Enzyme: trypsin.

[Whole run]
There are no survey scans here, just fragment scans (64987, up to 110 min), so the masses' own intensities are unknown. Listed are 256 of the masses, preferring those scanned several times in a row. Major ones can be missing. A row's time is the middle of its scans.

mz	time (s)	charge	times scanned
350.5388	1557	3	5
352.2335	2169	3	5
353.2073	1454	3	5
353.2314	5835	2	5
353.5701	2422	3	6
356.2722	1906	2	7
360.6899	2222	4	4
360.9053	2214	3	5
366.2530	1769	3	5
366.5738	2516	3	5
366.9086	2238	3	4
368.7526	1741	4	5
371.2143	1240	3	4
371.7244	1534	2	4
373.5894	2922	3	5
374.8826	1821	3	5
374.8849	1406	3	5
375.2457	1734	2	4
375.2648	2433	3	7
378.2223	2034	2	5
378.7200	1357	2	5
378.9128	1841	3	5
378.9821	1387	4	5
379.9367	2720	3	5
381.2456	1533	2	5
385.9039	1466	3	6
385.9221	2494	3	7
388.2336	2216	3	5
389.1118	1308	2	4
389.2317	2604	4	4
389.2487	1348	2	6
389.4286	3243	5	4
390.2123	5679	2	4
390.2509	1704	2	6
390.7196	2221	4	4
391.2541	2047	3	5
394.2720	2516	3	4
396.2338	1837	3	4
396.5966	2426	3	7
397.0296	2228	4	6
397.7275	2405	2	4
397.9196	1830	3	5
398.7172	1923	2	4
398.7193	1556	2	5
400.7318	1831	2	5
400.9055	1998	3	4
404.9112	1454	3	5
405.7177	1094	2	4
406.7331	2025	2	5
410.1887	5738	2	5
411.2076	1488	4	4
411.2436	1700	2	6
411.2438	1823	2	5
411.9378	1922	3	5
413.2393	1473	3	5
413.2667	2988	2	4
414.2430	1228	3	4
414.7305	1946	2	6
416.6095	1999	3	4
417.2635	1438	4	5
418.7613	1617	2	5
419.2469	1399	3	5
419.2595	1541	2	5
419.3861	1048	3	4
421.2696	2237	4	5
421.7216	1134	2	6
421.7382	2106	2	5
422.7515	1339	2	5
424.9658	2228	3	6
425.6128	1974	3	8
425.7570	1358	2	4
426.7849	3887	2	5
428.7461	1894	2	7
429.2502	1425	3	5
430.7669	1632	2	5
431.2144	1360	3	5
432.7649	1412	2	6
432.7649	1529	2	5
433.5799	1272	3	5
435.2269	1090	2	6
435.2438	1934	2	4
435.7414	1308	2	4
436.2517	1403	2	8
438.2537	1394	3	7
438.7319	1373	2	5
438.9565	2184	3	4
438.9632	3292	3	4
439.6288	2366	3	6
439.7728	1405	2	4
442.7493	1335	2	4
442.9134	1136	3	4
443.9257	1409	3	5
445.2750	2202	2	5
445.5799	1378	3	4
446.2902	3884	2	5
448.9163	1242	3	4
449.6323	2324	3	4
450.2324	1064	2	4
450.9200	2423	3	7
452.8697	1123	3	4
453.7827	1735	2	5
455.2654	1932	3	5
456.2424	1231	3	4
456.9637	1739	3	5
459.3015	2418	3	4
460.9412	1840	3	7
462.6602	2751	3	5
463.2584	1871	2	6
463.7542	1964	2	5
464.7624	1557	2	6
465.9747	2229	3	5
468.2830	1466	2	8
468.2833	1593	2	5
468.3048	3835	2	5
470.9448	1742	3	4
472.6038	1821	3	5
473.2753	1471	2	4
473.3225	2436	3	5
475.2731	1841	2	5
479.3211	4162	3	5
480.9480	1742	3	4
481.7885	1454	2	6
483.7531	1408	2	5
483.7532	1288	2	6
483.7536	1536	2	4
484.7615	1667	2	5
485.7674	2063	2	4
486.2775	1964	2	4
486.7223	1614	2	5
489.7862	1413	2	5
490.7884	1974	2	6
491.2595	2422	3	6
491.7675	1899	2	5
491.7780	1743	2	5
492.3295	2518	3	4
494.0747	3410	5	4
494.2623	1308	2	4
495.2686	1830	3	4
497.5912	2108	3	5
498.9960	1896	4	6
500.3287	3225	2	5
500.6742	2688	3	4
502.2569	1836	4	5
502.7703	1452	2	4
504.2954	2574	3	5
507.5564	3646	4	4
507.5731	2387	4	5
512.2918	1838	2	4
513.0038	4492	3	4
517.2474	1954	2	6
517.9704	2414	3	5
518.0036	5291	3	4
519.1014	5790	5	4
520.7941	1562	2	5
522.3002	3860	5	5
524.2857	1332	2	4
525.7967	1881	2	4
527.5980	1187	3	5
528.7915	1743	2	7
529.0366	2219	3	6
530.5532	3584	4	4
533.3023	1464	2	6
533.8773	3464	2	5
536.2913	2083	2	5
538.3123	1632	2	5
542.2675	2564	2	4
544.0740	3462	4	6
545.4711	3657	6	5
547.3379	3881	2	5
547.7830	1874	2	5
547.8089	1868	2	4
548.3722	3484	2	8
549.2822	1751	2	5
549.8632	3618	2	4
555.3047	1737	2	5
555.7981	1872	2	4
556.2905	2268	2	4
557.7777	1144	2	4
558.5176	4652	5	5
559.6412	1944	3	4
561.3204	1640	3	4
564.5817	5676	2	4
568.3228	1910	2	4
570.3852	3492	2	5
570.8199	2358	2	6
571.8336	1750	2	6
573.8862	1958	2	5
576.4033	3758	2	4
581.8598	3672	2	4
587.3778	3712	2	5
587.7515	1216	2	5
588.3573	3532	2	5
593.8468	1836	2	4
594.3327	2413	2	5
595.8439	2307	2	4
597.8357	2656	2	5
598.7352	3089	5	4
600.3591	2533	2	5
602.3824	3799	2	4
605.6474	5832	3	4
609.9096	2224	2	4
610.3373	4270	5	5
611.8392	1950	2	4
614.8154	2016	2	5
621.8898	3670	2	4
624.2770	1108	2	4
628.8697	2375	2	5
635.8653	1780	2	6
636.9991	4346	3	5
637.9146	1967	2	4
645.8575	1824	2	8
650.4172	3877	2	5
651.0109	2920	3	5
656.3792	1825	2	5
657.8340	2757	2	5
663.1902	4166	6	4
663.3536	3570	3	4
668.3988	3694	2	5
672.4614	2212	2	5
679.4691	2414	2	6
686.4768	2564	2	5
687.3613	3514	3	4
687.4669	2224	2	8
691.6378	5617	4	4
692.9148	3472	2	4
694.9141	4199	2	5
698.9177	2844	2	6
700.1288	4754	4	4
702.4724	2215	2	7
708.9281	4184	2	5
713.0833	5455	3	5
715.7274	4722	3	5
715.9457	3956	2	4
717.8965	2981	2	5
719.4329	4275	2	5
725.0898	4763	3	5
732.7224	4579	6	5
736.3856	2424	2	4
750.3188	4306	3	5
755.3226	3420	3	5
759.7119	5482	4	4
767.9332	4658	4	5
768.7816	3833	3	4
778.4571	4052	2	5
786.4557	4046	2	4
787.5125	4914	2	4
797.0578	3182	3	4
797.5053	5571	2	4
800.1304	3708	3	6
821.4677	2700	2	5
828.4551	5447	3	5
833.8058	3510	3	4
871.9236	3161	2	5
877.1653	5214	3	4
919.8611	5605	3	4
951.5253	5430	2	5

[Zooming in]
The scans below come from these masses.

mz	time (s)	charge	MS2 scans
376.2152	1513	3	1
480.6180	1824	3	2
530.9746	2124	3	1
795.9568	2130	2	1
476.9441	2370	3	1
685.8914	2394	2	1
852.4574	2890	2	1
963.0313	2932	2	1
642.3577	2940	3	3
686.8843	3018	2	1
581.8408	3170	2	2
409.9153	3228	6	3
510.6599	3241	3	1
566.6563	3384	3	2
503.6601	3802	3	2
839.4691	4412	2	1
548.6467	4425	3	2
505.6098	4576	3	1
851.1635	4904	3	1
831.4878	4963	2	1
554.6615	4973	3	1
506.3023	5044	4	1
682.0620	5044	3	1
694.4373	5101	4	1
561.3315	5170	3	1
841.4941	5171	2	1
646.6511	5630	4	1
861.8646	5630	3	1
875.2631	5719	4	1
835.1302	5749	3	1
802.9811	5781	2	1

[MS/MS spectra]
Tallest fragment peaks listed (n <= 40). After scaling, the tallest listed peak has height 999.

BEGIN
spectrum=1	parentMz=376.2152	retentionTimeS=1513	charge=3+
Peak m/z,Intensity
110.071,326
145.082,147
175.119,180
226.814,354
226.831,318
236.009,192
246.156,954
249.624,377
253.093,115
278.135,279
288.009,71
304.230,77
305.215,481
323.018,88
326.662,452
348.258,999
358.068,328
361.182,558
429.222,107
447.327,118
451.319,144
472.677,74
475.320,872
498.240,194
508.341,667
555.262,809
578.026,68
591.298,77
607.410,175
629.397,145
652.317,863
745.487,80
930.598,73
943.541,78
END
ID: [TMTpro]-AVPGHDAR
Conf.: confident, 99%
Could also be: none
Peaks accounted for:
110.071: imm. H
175.119: y(1)+
246.156: y(2)+
249.624: y(4)++
253.093: internal HD
278.135: y(5)++
305.215: cleaved tag
326.662: y(6)++
348.258: a(1)+
361.182: y(3)+
447.327: a(2)+
475.320: b(2)+
498.240: y(4)+
555.262: y(5)+
629.397: b(4)+
652.317: y(6)+

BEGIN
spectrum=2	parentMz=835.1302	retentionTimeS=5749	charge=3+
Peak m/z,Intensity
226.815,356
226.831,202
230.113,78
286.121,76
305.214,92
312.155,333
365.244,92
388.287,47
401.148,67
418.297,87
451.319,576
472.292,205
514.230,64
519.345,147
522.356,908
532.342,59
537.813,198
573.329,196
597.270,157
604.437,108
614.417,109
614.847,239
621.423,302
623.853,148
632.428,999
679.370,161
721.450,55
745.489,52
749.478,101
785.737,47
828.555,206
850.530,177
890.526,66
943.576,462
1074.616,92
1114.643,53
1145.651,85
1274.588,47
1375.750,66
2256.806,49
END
ID: [TMTpro]-LTIPVDMATEFMTQVAK[TMTpro]
Conf.: confident, 99%
Could also be: none
Peaks accounted for:
230.113: internal TQ
305.214: cleaved tag
312.155: internal PVD
418.297: b(1)+
451.319: y(1)+
514.230: internal PVDMA
519.345: b(2)+
522.356: y(2)+
604.437: a(3)+
614.417: b(3)-H2O+
621.423: y(3)+
632.428: b(3)+
749.478: y(4)+
828.555: b(5)+
850.530: y(5)+
943.576: b(6)+
1074.616: b(7)+
1145.651: b(8)+
1375.750: b(10)+

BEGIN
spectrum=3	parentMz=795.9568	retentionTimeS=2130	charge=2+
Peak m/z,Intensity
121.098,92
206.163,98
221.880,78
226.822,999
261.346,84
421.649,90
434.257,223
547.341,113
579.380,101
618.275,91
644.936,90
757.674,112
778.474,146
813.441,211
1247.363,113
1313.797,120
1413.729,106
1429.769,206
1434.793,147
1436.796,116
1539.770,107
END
ID: [TMTpro]-ELHEAQQK[TMTpro]
Conf.: confident, 98%
Could also be: none
Peaks accounted for:
434.257: b(1)+
547.341: b(2)+
579.380: y(2)+
778.474: y(4)+
813.441: b(4)+

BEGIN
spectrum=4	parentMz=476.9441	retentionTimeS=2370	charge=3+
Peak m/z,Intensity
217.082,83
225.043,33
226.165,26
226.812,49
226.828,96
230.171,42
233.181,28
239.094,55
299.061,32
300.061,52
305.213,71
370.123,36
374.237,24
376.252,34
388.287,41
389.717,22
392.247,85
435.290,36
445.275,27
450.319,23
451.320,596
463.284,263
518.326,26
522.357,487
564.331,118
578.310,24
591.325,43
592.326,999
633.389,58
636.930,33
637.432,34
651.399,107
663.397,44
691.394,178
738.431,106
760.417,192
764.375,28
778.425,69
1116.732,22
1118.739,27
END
ID: [TMTpro]-SAEVSEAK[TMTpro]
Conf.: confident, 99%
Could also be: none
Peaks accounted for:
217.082: internal SE
226.165: y(1)++
305.213: cleaved tag
392.247: b(1)+
435.290: a(2)+
445.275: b(2)-H2O+
451.320: y(1)+
463.284: b(2)+
522.357: y(2)+
564.331: a(3)+
592.326: b(3)+
633.389: y(3)-H2O+
651.399: y(3)+
663.397: a(4)+
691.394: b(4)+
738.431: y(4)+
760.417: b(5)-H2O+
778.425: b(5)+

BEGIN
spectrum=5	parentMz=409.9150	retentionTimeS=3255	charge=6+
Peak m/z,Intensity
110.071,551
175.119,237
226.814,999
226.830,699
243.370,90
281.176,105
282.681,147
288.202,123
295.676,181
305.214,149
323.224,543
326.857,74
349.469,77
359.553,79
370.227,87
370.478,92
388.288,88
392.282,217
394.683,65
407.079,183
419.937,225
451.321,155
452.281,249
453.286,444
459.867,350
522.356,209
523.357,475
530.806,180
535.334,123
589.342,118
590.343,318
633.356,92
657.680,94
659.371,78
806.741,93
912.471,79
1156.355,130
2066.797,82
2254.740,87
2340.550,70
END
ID: not identified

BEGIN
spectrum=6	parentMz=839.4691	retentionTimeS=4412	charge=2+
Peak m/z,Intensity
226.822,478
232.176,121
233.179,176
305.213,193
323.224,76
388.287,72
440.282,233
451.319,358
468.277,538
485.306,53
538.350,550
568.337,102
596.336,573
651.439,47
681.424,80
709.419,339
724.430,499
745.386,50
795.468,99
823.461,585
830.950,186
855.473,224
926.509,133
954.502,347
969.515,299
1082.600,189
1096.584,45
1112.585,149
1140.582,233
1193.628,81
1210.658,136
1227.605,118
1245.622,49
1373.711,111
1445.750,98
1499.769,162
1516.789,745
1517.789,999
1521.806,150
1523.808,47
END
ID: [TMTpro]-YQLNMWSK[TMTpro]
Conf.: confident, 99%
Could also be: none
Peaks accounted for:
305.213: cleaved tag
440.282: a(1)+
451.319: y(1)+
468.277: b(1)+
538.350: y(2)+
568.337: a(2)+
596.336: b(2)+
681.424: a(3)+
709.419: b(3)+
724.430: y(3)+
795.468: a(4)+
823.461: b(4)+
830.950: precursor-NH3++
855.473: y(4)+
926.509: a(5)+
954.502: b(5)+
969.515: y(5)+
1082.600: y(6)+
1112.585: a(6)+
1140.582: b(6)+
1193.628: y(7)-NH3+
1210.658: y(7)+
1227.605: b(7)+

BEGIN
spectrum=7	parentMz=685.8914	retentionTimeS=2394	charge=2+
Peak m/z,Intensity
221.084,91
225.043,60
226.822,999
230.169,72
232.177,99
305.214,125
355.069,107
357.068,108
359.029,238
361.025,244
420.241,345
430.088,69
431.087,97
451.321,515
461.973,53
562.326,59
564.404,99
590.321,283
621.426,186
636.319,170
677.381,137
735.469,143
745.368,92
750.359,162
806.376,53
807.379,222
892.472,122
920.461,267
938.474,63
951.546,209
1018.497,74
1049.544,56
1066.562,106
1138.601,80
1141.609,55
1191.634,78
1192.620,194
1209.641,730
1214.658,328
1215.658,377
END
ID: [TMTpro]-DSENGIK[TMTpro]
Conf.: confident, 99%
Could also be: none
Peaks accounted for:
305.214: cleaved tag
420.241: b(1)+
451.321: y(1)+
564.404: y(2)+
621.426: y(3)+
636.319: b(3)+
677.381: precursor-NH3++
735.469: y(4)+
750.359: b(4)+
807.379: b(5)+
892.472: a(6)+
920.461: b(6)+
951.546: y(6)+

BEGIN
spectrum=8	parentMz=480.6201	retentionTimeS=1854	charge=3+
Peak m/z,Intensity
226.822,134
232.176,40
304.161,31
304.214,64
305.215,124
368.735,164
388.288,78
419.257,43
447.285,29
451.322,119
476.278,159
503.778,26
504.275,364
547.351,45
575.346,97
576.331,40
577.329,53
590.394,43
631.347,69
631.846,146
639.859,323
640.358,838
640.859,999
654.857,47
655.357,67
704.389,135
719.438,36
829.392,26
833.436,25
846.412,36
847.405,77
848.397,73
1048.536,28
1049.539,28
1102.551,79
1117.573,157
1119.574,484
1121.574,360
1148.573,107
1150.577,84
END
ID: [TMTpro]-NGVEERK[TMTpro]
Conf.: confident, 99%
Could also be: none
Peaks accounted for:
304.214: y(2)++
305.215: cleaved tag
368.735: y(3)++
419.257: b(1)+
451.322: y(1)+
476.278: b(2)+
547.351: a(3)+
575.346: b(3)+
590.394: y(2)-NH3+
704.389: b(4)+
719.438: y(3)-NH3+
833.436: b(5)+

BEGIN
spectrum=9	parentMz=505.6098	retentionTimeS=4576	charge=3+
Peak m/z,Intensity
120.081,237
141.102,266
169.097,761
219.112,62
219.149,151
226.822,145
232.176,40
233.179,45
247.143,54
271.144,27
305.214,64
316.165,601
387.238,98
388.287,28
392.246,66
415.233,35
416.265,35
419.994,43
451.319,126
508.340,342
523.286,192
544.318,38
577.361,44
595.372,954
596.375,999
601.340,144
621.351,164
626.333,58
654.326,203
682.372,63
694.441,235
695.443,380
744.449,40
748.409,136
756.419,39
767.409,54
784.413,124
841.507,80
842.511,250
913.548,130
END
ID: [TMTpro]-SMMIFGQGAIR
Conf.: confident, 99%
Could also be: none
Peaks accounted for:
120.081: imm. F
305.214: cleaved tag
392.246: b(1)+
416.265: y(4)+
523.286: b(2)+
544.318: y(5)+
601.340: y(6)+
626.333: a(3)+
654.326: b(3)+
748.409: y(7)+
767.409: b(4)+

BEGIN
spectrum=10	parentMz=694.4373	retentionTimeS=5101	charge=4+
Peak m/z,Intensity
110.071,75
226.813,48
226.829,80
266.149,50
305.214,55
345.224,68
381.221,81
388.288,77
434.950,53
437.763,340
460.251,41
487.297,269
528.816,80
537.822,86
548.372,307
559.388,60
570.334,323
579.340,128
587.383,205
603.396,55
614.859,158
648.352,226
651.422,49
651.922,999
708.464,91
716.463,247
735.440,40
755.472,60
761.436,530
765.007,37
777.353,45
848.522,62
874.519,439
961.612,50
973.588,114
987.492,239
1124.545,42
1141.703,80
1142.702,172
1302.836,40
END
ID: [TMTpro]-EVDIIVTTALIPGK[TMTpro]PAPK[TMTpro]
Conf.: confident, 99%
Could also be: none
Peaks accounted for:
266.149: internal PAP
305.214: cleaved tag
434.950: y(7)+++
548.372: y(2)+
587.383: internal PGK[TMTpro]
603.396: y(6)++
648.352: b(3)+
651.922: y(7)++
708.464: y(8)++
716.463: y(4)+
755.472: internal PGK[TMTpro]PA
761.436: b(4)+
765.007: y(9)++
874.519: b(5)+
973.588: b(6)+
1302.836: y(7)+

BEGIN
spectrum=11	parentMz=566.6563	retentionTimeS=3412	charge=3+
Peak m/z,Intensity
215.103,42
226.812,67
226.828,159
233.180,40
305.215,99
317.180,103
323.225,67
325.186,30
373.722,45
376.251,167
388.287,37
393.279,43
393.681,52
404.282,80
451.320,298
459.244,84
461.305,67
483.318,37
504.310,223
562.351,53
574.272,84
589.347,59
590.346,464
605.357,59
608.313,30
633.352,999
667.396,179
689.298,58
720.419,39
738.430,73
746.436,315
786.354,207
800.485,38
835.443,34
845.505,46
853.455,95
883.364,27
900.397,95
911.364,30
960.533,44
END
ID: [TMTpro]-AQQ[Deamidated]IVDATDK[TMTpro]
Conf.: confident, 98%
Could also be: none
Peaks accounted for:
215.103: internal VD
305.215: cleaved tag
376.251: b(1)+
451.320: y(1)+
504.310: b(2)+
605.357: a(3)+
633.352: b(3)+
667.396: y(3)+
720.419: y(4)-H2O+
738.430: y(4)+
746.436: b(4)+
835.443: y(5)-H2O+
845.505: b(5)+
853.455: y(5)+
960.533: b(6)+

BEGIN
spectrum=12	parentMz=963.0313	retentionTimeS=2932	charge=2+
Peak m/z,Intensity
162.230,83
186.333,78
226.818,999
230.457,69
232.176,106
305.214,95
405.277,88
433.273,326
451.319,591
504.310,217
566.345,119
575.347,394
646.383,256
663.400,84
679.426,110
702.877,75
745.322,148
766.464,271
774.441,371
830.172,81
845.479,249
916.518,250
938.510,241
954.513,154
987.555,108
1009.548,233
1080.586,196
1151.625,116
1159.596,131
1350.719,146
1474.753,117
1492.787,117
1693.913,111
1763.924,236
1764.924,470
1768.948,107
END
ID: [TMTpro]-QAAAQAAAGDSLDK[TMTpro]
Conf.: confident, 99%
Could also be: none
Peaks accounted for:
305.214: cleaved tag
405.277: a(1)+
433.273: b(1)+
451.319: y(1)+
504.310: b(2)+
566.345: y(2)+
575.347: b(3)+
646.383: b(4)+
679.426: y(3)+
766.464: y(4)+
774.441: b(5)+
845.479: b(6)+
916.518: b(7)+
938.510: y(6)+
954.513: precursor-NH3++
987.555: b(8)+
1009.548: y(7)+
1080.586: y(8)+
1151.625: y(9)+
1159.596: b(10)+
1350.719: y(11)+
1474.753: b(13)+
1492.787: y(13)+

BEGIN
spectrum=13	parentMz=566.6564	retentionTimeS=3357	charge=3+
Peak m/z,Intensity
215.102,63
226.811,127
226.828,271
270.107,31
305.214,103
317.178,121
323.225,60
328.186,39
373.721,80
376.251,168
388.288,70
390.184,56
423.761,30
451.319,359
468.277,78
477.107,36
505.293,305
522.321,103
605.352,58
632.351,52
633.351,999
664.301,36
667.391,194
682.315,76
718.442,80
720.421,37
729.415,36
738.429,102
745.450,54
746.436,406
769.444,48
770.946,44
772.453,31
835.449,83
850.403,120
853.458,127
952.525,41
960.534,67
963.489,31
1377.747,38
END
Same precursor as scan 11. A modification may sit on another residue here, which would move the fragments between the two sites. The peaks in common include that scan's b(1)+, b(3)+, b(4)+, b(6)+, y(1)+, y(3)+, y(4)+ and y(5)+.
ID: [TMTpro]-AQ[Deamidated]QIVDATDK[TMTpro]
Conf.: confident, 98%
Could also be: none
Peaks accounted for:
215.102: internal VD
305.214: cleaved tag
328.186: internal IVD
376.251: b(1)+
451.319: y(1)+
505.293: b(2)+
605.352: a(3)+
633.351: b(3)+
667.391: y(3)+
718.442: a(4)+
720.421: y(4)-H2O+
729.415: b(4)-NH3+
738.429: y(4)+
746.436: b(4)+
835.449: y(5)-H2O+
853.458: y(5)+
952.525: y(6)+
960.534: b(6)+

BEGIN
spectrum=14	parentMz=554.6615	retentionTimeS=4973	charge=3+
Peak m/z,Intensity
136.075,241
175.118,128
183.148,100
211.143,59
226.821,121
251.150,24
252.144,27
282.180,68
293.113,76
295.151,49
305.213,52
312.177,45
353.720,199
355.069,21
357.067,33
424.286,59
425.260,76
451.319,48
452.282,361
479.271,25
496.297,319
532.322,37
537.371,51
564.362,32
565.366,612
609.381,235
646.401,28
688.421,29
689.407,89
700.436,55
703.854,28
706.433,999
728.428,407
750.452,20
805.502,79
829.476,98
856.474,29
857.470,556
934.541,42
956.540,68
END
ID: [TMTpro]-FIYEVPLALHR
Conf.: confident, 99%
Could also be: none
Peaks accounted for:
136.075: imm. Y
175.118: y(1)+
183.148: internal PL-CO
211.143: internal PL
251.150: internal LH
282.180: internal PLA
293.113: internal YE
295.151: y(2)-NH3+
305.213: cleaved tag
312.177: y(2)+
353.720: y(6)++
424.286: a(1)+
425.260: y(3)+
452.282: b(1)+
479.271: y(4)-NH3+
496.297: y(4)+
532.322: internal PLALH
537.371: a(2)+
565.366: b(2)+
609.381: y(5)+
689.407: y(6)-NH3+
700.436: a(3)+
706.433: y(6)+
728.428: b(3)+
805.502: y(7)+
829.476: a(4)+
857.470: b(4)+
934.541: y(8)+
956.540: b(5)+

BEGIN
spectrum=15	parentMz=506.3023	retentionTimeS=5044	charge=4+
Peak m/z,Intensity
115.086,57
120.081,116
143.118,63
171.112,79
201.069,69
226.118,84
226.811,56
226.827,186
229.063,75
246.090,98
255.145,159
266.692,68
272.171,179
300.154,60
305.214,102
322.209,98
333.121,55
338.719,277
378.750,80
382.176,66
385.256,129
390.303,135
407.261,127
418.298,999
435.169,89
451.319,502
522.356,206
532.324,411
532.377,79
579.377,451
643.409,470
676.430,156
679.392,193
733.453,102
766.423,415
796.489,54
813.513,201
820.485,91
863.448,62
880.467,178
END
ID: [TMTpro]-LPQLGIEFSGPGAK[TMTpro]
Conf.: confident, 99%
Could also be: none
Peaks accounted for:
120.081: imm. F
143.118: internal LG-CO
171.112: internal LG
226.118: internal PQ
300.154: internal GIE
305.214: cleaved tag
338.719: y(4)++
390.303: a(1)+
418.298: b(1)+
451.319: y(1)+
522.356: y(2)+
579.377: y(3)+
643.409: b(3)+
676.430: y(4)+
733.453: y(5)+
796.489: b(5)-NH3+
813.513: b(5)+
820.485: y(6)+

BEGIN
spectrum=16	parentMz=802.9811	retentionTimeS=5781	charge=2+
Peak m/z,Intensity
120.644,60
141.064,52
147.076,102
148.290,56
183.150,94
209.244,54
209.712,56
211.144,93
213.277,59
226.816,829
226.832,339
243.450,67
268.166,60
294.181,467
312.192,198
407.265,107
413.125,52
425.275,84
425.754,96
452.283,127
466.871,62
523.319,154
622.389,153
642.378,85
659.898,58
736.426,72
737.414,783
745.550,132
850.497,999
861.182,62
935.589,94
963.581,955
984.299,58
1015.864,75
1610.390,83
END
ID: [TMTpro]-FAVDLIPLTLAQ
Conf.: confident, 99%
Could also be: none
Peaks accounted for:
147.076: y(1)+
183.150: internal IP-CO
211.144: internal IP
294.181: internal PLT-H2O
312.192: internal PLT
425.275: internal IPLT
452.283: b(1)+
523.319: b(2)+
622.389: b(3)+
642.378: y(6)+
737.414: b(4)+
850.497: b(5)+
935.589: a(6)+
963.581: b(6)+

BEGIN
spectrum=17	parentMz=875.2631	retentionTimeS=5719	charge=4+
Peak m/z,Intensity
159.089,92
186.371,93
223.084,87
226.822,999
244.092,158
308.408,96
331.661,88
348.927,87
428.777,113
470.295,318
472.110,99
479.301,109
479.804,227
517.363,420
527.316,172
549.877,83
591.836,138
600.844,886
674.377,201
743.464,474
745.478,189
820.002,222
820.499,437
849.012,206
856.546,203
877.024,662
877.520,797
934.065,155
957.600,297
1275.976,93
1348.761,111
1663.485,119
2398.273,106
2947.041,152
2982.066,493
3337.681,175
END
ID: [TMTpro]-VLPELTNEFLATLGGPSDLETLK[TMTpro]K[TMTpro]
Conf.: fairly confident, 90%
Could also be: none
Peaks accounted for:
517.363: b(2)+
743.464: b(4)+
820.002: y(9)++
820.499: y(9)++ isotope
856.546: b(5)+
877.024: y(11)++
877.520: y(11)++ isotope
957.600: b(6)+

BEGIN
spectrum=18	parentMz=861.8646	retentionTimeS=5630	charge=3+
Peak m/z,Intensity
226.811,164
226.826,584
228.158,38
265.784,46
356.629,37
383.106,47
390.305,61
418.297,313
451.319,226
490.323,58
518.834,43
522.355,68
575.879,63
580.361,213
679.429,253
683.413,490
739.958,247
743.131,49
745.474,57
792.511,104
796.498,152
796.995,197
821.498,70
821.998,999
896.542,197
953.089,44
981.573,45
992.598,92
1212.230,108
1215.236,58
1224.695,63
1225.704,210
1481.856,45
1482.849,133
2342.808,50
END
ID: [TMTpro]-EK[TMTpro]IGITDILEAIVEK[TMTpro]
Conf.: confident, 99%
Could also be: none
Peaks accounted for:
451.319: y(1)+
490.323: b(3)++
518.834: b(4)++
580.361: y(2)+
679.429: y(3)+
683.413: b(7)++
739.958: b(8)++
792.511: y(4)+
796.498: b(9)++
796.995: b(9)++ isotope
896.542: b(11)++
992.598: y(6)+

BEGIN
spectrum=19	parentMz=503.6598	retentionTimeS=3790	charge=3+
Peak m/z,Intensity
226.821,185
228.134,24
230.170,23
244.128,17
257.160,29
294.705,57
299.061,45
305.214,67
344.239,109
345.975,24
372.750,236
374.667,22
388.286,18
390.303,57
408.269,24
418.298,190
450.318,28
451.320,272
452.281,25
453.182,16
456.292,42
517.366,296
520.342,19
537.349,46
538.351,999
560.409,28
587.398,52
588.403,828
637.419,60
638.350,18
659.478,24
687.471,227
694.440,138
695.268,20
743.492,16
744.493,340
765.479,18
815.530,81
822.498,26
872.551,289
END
ID: [TMTpro]-IVAVGAGVSK[TMTpro]
Conf.: confident, 99%
Could also be: none
Peaks accounted for:
228.134: internal AVG
244.128: internal GVS
305.214: cleaved tag
390.303: a(1)+
418.298: b(1)+
451.320: y(1)+
452.281: y(7)-H2O++
517.366: b(2)+
520.342: y(2)-H2O+
538.351: y(2)+
560.409: a(3)+
588.403: b(3)+
637.419: y(3)+
659.478: a(4)+
687.471: b(4)+
694.440: y(4)+
744.493: b(5)+
765.479: y(5)+
815.530: b(6)+
822.498: y(6)+
872.551: b(7)+

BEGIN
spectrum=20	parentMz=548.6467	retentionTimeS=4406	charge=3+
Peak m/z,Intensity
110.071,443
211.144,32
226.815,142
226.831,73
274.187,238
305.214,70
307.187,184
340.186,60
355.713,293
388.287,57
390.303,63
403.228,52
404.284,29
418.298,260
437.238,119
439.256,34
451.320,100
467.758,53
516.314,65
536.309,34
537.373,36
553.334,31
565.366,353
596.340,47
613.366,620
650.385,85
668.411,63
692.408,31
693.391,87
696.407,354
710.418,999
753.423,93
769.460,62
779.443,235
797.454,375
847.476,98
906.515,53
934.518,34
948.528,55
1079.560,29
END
ID: [TMTpro]-LFMTHPPLEVR
Conf.: confident, 99%
Could also be: none
Peaks accounted for:
110.071: imm. H
211.144: internal PL
274.187: y(2)+
305.214: cleaved tag
307.187: y(5)++
340.186: internal PLE
355.713: y(6)++
390.303: a(1)+
403.228: y(3)+
418.298: b(1)+
437.238: internal PPLE
439.256: internal PLEV
467.758: b(5)++
516.314: y(4)+
536.309: internal PPLEV
537.373: a(2)+
565.366: b(2)+
596.340: y(5)-NH3+
613.366: y(5)+
668.411: a(3)+
692.408: y(6)-H2O+
693.391: y(6)-NH3+
696.407: b(3)+
710.418: y(6)+
769.460: a(4)+
779.443: b(4)-H2O+
797.454: b(4)+
847.476: y(7)+
906.515: a(5)+
934.518: b(5)+
948.528: y(8)+
1079.560: y(9)+

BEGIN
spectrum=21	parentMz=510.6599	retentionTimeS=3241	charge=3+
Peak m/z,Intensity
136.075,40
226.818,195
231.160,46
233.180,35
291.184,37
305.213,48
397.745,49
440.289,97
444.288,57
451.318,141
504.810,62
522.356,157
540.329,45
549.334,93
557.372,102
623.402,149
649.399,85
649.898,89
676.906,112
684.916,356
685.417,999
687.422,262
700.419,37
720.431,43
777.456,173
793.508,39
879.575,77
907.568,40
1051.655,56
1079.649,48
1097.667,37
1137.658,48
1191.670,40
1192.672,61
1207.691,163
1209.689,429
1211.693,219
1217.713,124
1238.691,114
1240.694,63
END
ID: [TMTpro]-RIYGITAK[TMTpro]
Conf.: confident, 99%
Could also be: none
Peaks accounted for:
136.075: imm. Y
231.160: b(1)++
305.213: cleaved tag
397.745: b(4)++
451.318: y(1)+
504.810: b(6)++
522.356: y(2)+
540.329: b(7)++
557.372: b(2)-NH3+
623.402: y(3)+
720.431: b(3)-NH3+
777.456: b(4)-NH3+
793.508: y(5)+
879.575: a(5)+
907.568: b(5)+
1051.655: a(7)+
1079.649: b(7)+

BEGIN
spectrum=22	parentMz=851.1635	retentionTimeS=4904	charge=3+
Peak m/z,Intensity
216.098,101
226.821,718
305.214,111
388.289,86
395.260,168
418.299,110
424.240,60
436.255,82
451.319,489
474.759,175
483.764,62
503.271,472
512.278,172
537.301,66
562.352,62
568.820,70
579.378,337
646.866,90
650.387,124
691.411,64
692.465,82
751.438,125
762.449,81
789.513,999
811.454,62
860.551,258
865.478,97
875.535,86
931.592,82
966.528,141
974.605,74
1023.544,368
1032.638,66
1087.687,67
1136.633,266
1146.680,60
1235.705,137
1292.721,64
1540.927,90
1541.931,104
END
ID: [TMTpro]-MTITNTGLVGINTAAPLQK[TMTpro]
Conf.: confident, 99%
Could also be: none
Peaks accounted for:
216.098: internal TN
305.214: cleaved tag
395.260: y(4)++
436.255: b(1)+
451.319: y(1)+
537.301: b(2)+
562.352: y(2)-NH3+
579.378: y(2)+
650.387: b(3)+
692.465: y(3)+
751.438: b(4)+
789.513: y(4)+
860.551: y(5)+
865.478: b(5)+
931.592: y(6)+
966.528: b(6)+
1023.544: b(7)+
1032.638: y(7)+
1136.633: b(8)+
1146.680: y(8)+
1235.705: b(9)+
1292.721: b(10)+

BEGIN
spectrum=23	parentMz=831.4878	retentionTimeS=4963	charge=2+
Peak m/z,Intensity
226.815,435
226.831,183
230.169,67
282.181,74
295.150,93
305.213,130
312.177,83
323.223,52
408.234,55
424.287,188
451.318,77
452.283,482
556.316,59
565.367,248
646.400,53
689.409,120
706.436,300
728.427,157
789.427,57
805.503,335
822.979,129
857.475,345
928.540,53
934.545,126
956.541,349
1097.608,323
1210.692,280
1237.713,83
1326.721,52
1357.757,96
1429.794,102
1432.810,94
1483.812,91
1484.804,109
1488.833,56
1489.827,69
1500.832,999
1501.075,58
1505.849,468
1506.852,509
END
The same neutral mass as scan 14, in a different charge state and at about the same time. Shared peaks include that scan's b(2)+, b(3)+, b(4)+, b(5)+, y(2)+, y(6)+, y(7)+ and y(8)+.
ID: [TMTpro]-FIYEVPLALHR
Conf.: confident, 99%
Could also be: none
Peaks accounted for:
282.181: internal PLA
295.150: y(2)-NH3+
305.213: cleaved tag
312.177: y(2)+
408.234: y(3)-NH3+
424.287: a(1)+
452.283: b(1)+
565.367: b(2)+
689.409: y(6)-NH3+
706.436: y(6)+
728.427: b(3)+
805.503: y(7)+
822.979: precursor-NH3++
857.475: b(4)+
928.540: a(5)+
934.545: y(8)+
956.541: b(5)+
1097.608: y(9)+
1210.692: y(10)+
1237.713: b(8)+

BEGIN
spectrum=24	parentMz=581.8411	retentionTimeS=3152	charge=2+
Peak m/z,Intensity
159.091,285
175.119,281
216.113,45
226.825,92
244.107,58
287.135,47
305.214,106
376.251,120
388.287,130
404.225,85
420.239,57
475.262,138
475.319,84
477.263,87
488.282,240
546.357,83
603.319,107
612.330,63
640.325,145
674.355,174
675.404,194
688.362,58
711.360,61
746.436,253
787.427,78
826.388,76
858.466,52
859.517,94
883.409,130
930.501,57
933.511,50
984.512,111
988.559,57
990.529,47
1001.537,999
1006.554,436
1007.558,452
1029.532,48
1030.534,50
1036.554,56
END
ID: [TMTpro]-AVAEALER
Conf.: confident, 99%
Could also be: none
Peaks accounted for:
175.119: y(1)+
287.135: y(2)-NH3+
305.214: cleaved tag
376.251: b(1)+
475.319: b(2)+
488.282: y(4)+
546.357: b(3)+
675.404: b(4)+
688.362: y(6)+
746.436: b(5)+
787.427: y(7)+
859.517: b(6)+
988.559: b(7)+
Probable co-eluting peptide: [TMTpro]-DGYADGWAQAGTAR (3+, m/z 581.62): y(4)+ 404.225, y(5)+ 475.262, b(2)+ 477.263, y(6)+ 603.319, b(3)+ 640.325, y(7)+ 674.355, b(4)+ 711.360, b(5)+ 826.388, b(6)+ 883.409

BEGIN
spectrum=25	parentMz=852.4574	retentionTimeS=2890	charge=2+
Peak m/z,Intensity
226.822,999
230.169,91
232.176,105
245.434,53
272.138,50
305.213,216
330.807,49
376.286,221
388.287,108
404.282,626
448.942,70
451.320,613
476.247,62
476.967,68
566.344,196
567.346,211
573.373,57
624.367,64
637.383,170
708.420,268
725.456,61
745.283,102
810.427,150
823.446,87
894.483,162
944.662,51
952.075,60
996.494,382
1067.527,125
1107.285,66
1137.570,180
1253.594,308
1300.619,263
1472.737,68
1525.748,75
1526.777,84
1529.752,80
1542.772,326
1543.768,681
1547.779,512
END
ID: [TMTpro]-VYGGEADAADK[TMTpro]
Conf.: confident, 99%
Could also be: none
Peaks accounted for:
305.213: cleaved tag
376.286: a(1)+
404.282: b(1)+
451.320: y(1)+
566.344: y(2)+
567.346: b(2)+
624.367: b(3)+
637.383: y(3)+
708.420: y(4)+
810.427: b(5)+
823.446: y(5)+
894.483: y(6)+
996.494: b(7)+
1067.527: b(8)+
1137.570: y(9)+
1253.594: b(10)+

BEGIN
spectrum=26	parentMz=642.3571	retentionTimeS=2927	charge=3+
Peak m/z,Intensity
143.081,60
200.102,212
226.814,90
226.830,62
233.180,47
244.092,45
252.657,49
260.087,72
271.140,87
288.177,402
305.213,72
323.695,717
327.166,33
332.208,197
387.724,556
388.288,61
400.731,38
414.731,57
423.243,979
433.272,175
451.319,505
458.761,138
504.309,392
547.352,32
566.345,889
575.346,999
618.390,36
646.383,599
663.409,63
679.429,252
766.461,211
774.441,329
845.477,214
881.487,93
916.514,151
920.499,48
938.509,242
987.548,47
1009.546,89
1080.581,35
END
Same neutral mass as scan 12, in a different charge state and at about the same time. Shared peaks include that scan's b(8)+, y(1)+, y(2)+, y(3)+, y(4)+, y(6)+, y(7)+ and y(8)+.
ID: [TMTpro]-QAAAQAAAGDSLDK[TMTpro]
Conf.: confident, 99%
Could also be: none
Peaks accounted for:
143.081: internal AA
200.102: internal AQ
244.092: internal AGD
260.087: internal GDS
271.140: internal AAQ
305.213: cleaved tag
433.272: b(1)+
451.319: y(1)+
504.309: b(2)+
547.352: a(3)+
566.345: y(2)+
575.346: b(3)+
618.390: a(4)+
646.383: b(4)+
679.429: y(3)+
766.461: y(4)+
774.441: b(5)+
845.477: b(6)+
881.487: y(5)+
916.514: b(7)+
920.499: y(6)-H2O+
938.509: y(6)+
987.548: b(8)+
1009.546: y(7)+
1080.581: y(8)+

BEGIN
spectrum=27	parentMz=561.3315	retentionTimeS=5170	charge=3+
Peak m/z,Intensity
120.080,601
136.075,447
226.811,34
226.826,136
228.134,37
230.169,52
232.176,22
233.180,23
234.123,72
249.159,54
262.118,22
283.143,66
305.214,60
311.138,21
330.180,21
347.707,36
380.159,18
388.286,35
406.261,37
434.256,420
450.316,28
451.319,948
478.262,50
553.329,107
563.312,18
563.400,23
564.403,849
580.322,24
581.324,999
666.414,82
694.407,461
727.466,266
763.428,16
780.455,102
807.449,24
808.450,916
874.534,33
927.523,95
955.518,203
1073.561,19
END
ID: [TMTpro]-EFINFYLK[TMTpro]
Conf.: confident, 99%
Could also be: none
Peaks accounted for:
120.080: imm. F
136.075: imm. Y
228.134: internal IN
234.123: internal NF-CO
262.118: internal NF
283.143: internal FY-CO
305.214: cleaved tag
311.138: internal FY
406.261: a(1)+
434.256: b(1)+
451.319: y(1)+
553.329: a(2)+
563.312: b(2)-H2O+
564.403: y(2)+
581.324: b(2)+
666.414: a(3)+
694.407: b(3)+
727.466: y(3)+
780.455: a(4)+
808.450: b(4)+
874.534: y(4)+
927.523: a(5)+
955.518: b(5)+

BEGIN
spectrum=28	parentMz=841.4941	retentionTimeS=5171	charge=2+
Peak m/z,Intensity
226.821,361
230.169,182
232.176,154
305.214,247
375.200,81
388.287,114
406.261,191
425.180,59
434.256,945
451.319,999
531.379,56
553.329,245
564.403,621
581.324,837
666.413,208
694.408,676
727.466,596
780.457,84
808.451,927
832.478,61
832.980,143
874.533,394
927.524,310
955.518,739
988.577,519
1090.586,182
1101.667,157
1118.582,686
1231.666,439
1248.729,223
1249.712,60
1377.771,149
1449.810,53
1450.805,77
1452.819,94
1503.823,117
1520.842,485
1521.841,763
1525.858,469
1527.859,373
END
The same neutral mass as scan 27, in a different charge state and at about the same time. Shared peaks include scan 27's b(2)+, b(3)+, b(4)+, b(5)+, y(1)+, y(2)+, y(3)+ and y(4)+.
ID: [TMTpro]-EFINFYLK[TMTpro]
Conf.: confident, 99%
Could also be: none
Peaks accounted for:
305.214: cleaved tag
375.200: internal FIN
406.261: a(1)+
425.180: internal NFY
434.256: b(1)+
451.319: y(1)+
553.329: a(2)+
564.403: y(2)+
581.324: b(2)+
666.413: a(3)+
694.408: b(3)+
727.466: y(3)+
780.457: a(4)+
808.451: b(4)+
832.980: precursor-NH3++
874.533: y(4)+
927.524: a(5)+
955.518: b(5)+
988.577: y(5)+
1090.586: a(6)+
1101.667: y(6)+
1118.582: b(6)+
1231.666: b(7)+
1248.729: y(7)+

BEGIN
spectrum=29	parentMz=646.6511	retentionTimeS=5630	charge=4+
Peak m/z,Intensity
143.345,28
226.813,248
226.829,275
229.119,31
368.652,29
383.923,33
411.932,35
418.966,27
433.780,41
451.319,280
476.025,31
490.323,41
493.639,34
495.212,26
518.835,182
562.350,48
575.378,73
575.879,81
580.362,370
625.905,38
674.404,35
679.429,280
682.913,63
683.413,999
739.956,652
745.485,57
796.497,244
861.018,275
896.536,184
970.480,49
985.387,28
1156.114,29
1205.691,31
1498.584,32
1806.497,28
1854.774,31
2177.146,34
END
The same neutral mass as scan 18, in a different charge state and at about the same time. Recurring here: that scan's b(4)++, b(7)++, b(8)++, b(9)++, b(11)++, y(1)+, y(2)+ and y(3)+.
ID: [TMTpro]-EK[TMTpro]IGITDILEAIVEK[TMTpro]
Conf.: confident, 99%
Could also be: none
Peaks accounted for:
229.119: internal DI
433.780: b(2)++
451.319: y(1)+
490.323: b(3)++
518.835: b(4)++
562.350: y(2)-H2O+
575.378: b(5)++
575.879: b(5)++ isotope
580.362: y(2)+
625.905: b(6)++
674.404: b(7)-H2O++
679.429: y(3)+
683.413: b(7)++
739.956: b(8)++
796.497: b(9)++
861.018: b(10)++
896.536: b(11)++

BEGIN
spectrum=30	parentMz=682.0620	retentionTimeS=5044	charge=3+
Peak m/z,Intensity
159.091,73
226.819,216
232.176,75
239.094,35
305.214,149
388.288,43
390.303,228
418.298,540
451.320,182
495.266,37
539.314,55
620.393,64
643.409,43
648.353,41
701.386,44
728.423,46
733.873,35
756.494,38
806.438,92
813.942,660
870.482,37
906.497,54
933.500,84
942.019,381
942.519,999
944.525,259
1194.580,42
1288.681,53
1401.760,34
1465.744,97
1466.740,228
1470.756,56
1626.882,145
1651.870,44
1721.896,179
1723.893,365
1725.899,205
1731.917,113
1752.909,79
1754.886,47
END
ID: none found

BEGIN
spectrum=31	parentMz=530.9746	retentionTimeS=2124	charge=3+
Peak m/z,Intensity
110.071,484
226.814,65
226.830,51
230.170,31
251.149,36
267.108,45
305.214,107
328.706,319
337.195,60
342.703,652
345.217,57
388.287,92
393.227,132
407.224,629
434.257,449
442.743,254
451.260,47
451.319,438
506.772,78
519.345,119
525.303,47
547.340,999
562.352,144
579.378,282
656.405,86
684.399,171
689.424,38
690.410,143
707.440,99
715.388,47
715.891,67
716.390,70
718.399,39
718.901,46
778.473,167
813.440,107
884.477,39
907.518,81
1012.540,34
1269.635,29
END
Same neutral mass as scan 3, at another charge and at about the same time. The peaks in common include that scan's b(1)+, b(2)+, b(4)+, y(2)+ and y(4)+.
ID: [TMTpro]-ELHEAQQK[TMTpro]
Conf.: confident, 99%
Could also be: none
Peaks accounted for:
110.071: imm. H
251.149: internal LH
267.108: internal HE
305.214: cleaved tag
342.703: b(3)++
407.224: b(4)++
434.257: b(1)+
442.743: b(5)++
451.319: y(1)+
506.772: b(6)++
519.345: a(2)+
525.303: precursor-NH3+++
547.340: b(2)+
562.352: y(2)-NH3+
579.378: y(2)+
656.405: a(3)+
684.399: b(3)+
689.424: y(3)-H2O+
690.410: y(3)-NH3+
707.440: y(3)+
778.473: y(4)+
813.440: b(4)+
884.477: b(5)+
907.518: y(5)+
1012.540: b(6)+

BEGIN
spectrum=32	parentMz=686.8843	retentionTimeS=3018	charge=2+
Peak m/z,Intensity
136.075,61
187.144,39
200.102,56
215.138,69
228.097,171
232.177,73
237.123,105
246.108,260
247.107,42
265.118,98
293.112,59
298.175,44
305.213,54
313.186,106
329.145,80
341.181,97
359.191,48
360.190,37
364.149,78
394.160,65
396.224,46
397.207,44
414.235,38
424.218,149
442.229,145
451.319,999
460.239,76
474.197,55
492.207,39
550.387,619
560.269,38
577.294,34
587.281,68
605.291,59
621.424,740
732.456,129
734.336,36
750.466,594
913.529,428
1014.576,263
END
ID: SGTLTYEAVK[TMTpro]
Conf.: confident, 99%
Could also be: none
Peaks accounted for:
136.075: imm. Y
187.144: internal TL-CO
215.138: internal TL
228.097: b(3)-H2O+
237.123: internal TY-CO
246.108: b(3)+
247.107: internal TY-H2O
265.118: internal TY
293.112: internal YE
305.213: cleaved tag
341.181: b(4)-H2O+
359.191: b(4)+
364.149: internal YEA
394.160: internal TYE
442.229: b(5)-H2O+
451.319: y(1)+
460.239: b(5)+
550.387: y(2)+
605.291: b(6)-H2O+
621.424: y(3)+
732.456: y(4)-H2O+
734.336: b(7)-H2O+
750.466: y(4)+
913.529: y(5)+
1014.576: y(6)+

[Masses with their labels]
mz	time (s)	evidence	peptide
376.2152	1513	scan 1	[TMTpro]-AVPGHDAR
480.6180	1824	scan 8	[TMTpro]-NGVEERK[TMTpro]
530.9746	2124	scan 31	[TMTpro]-ELHEAQQK[TMTpro]
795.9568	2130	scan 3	[TMTpro]-ELHEAQQK[TMTpro]
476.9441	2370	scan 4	[TMTpro]-SAEVSEAK[TMTpro]
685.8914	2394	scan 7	[TMTpro]-DSENGIK[TMTpro]
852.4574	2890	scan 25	[TMTpro]-VYGGEADAADK[TMTpro]
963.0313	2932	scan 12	[TMTpro]-QAAAQAAAGDSLDK[TMTpro]
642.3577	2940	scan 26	[TMTpro]-QAAAQAAAGDSLDK[TMTpro]
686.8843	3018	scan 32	SGTLTYEAVK[TMTpro]
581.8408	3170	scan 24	[TMTpro]-AVAEALER
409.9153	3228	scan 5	unknown
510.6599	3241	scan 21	[TMTpro]-RIYGITAK[TMTpro]
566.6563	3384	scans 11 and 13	[TMTpro]-AQ[Deamidated]QIVDATDK[TMTpro]
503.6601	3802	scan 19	[TMTpro]-IVAVGAGVSK[TMTpro]
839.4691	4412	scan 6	[TMTpro]-YQLNMWSK[TMTpro]
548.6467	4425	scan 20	[TMTpro]-LFMTHPPLEVR
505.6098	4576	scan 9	[TMTpro]-SMMIFGQGAIR
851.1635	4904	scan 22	[TMTpro]-MTITNTGLVGINTAAPLQK[TMTpro]
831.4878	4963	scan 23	[TMTpro]-FIYEVPLALHR
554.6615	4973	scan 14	[TMTpro]-FIYEVPLALHR
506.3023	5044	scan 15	[TMTpro]-LPQLGIEFSGPGAK[TMTpro]
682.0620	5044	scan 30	unknown
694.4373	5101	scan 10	[TMTpro]-EVDIIVTTALIPGK[TMTpro]PAPK[TMTpro]
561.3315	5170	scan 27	[TMTpro]-EFINFYLK[TMTpro]
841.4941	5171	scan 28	[TMTpro]-EFINFYLK[TMTpro]
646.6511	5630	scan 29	[TMTpro]-EK[TMTpro]IGITDILEAIVEK[TMTpro]
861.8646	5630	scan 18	[TMTpro]-EK[TMTpro]IGITDILEAIVEK[TMTpro]
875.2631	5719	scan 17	[TMTpro]-VLPELTNEFLATLGGPSDLETLK[TMTpro]K[TMTpro]
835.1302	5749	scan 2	[TMTpro]-LTIPVDMATEFMTQVAK[TMTpro]
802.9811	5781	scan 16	[TMTpro]-FAVDLIPLTLAQ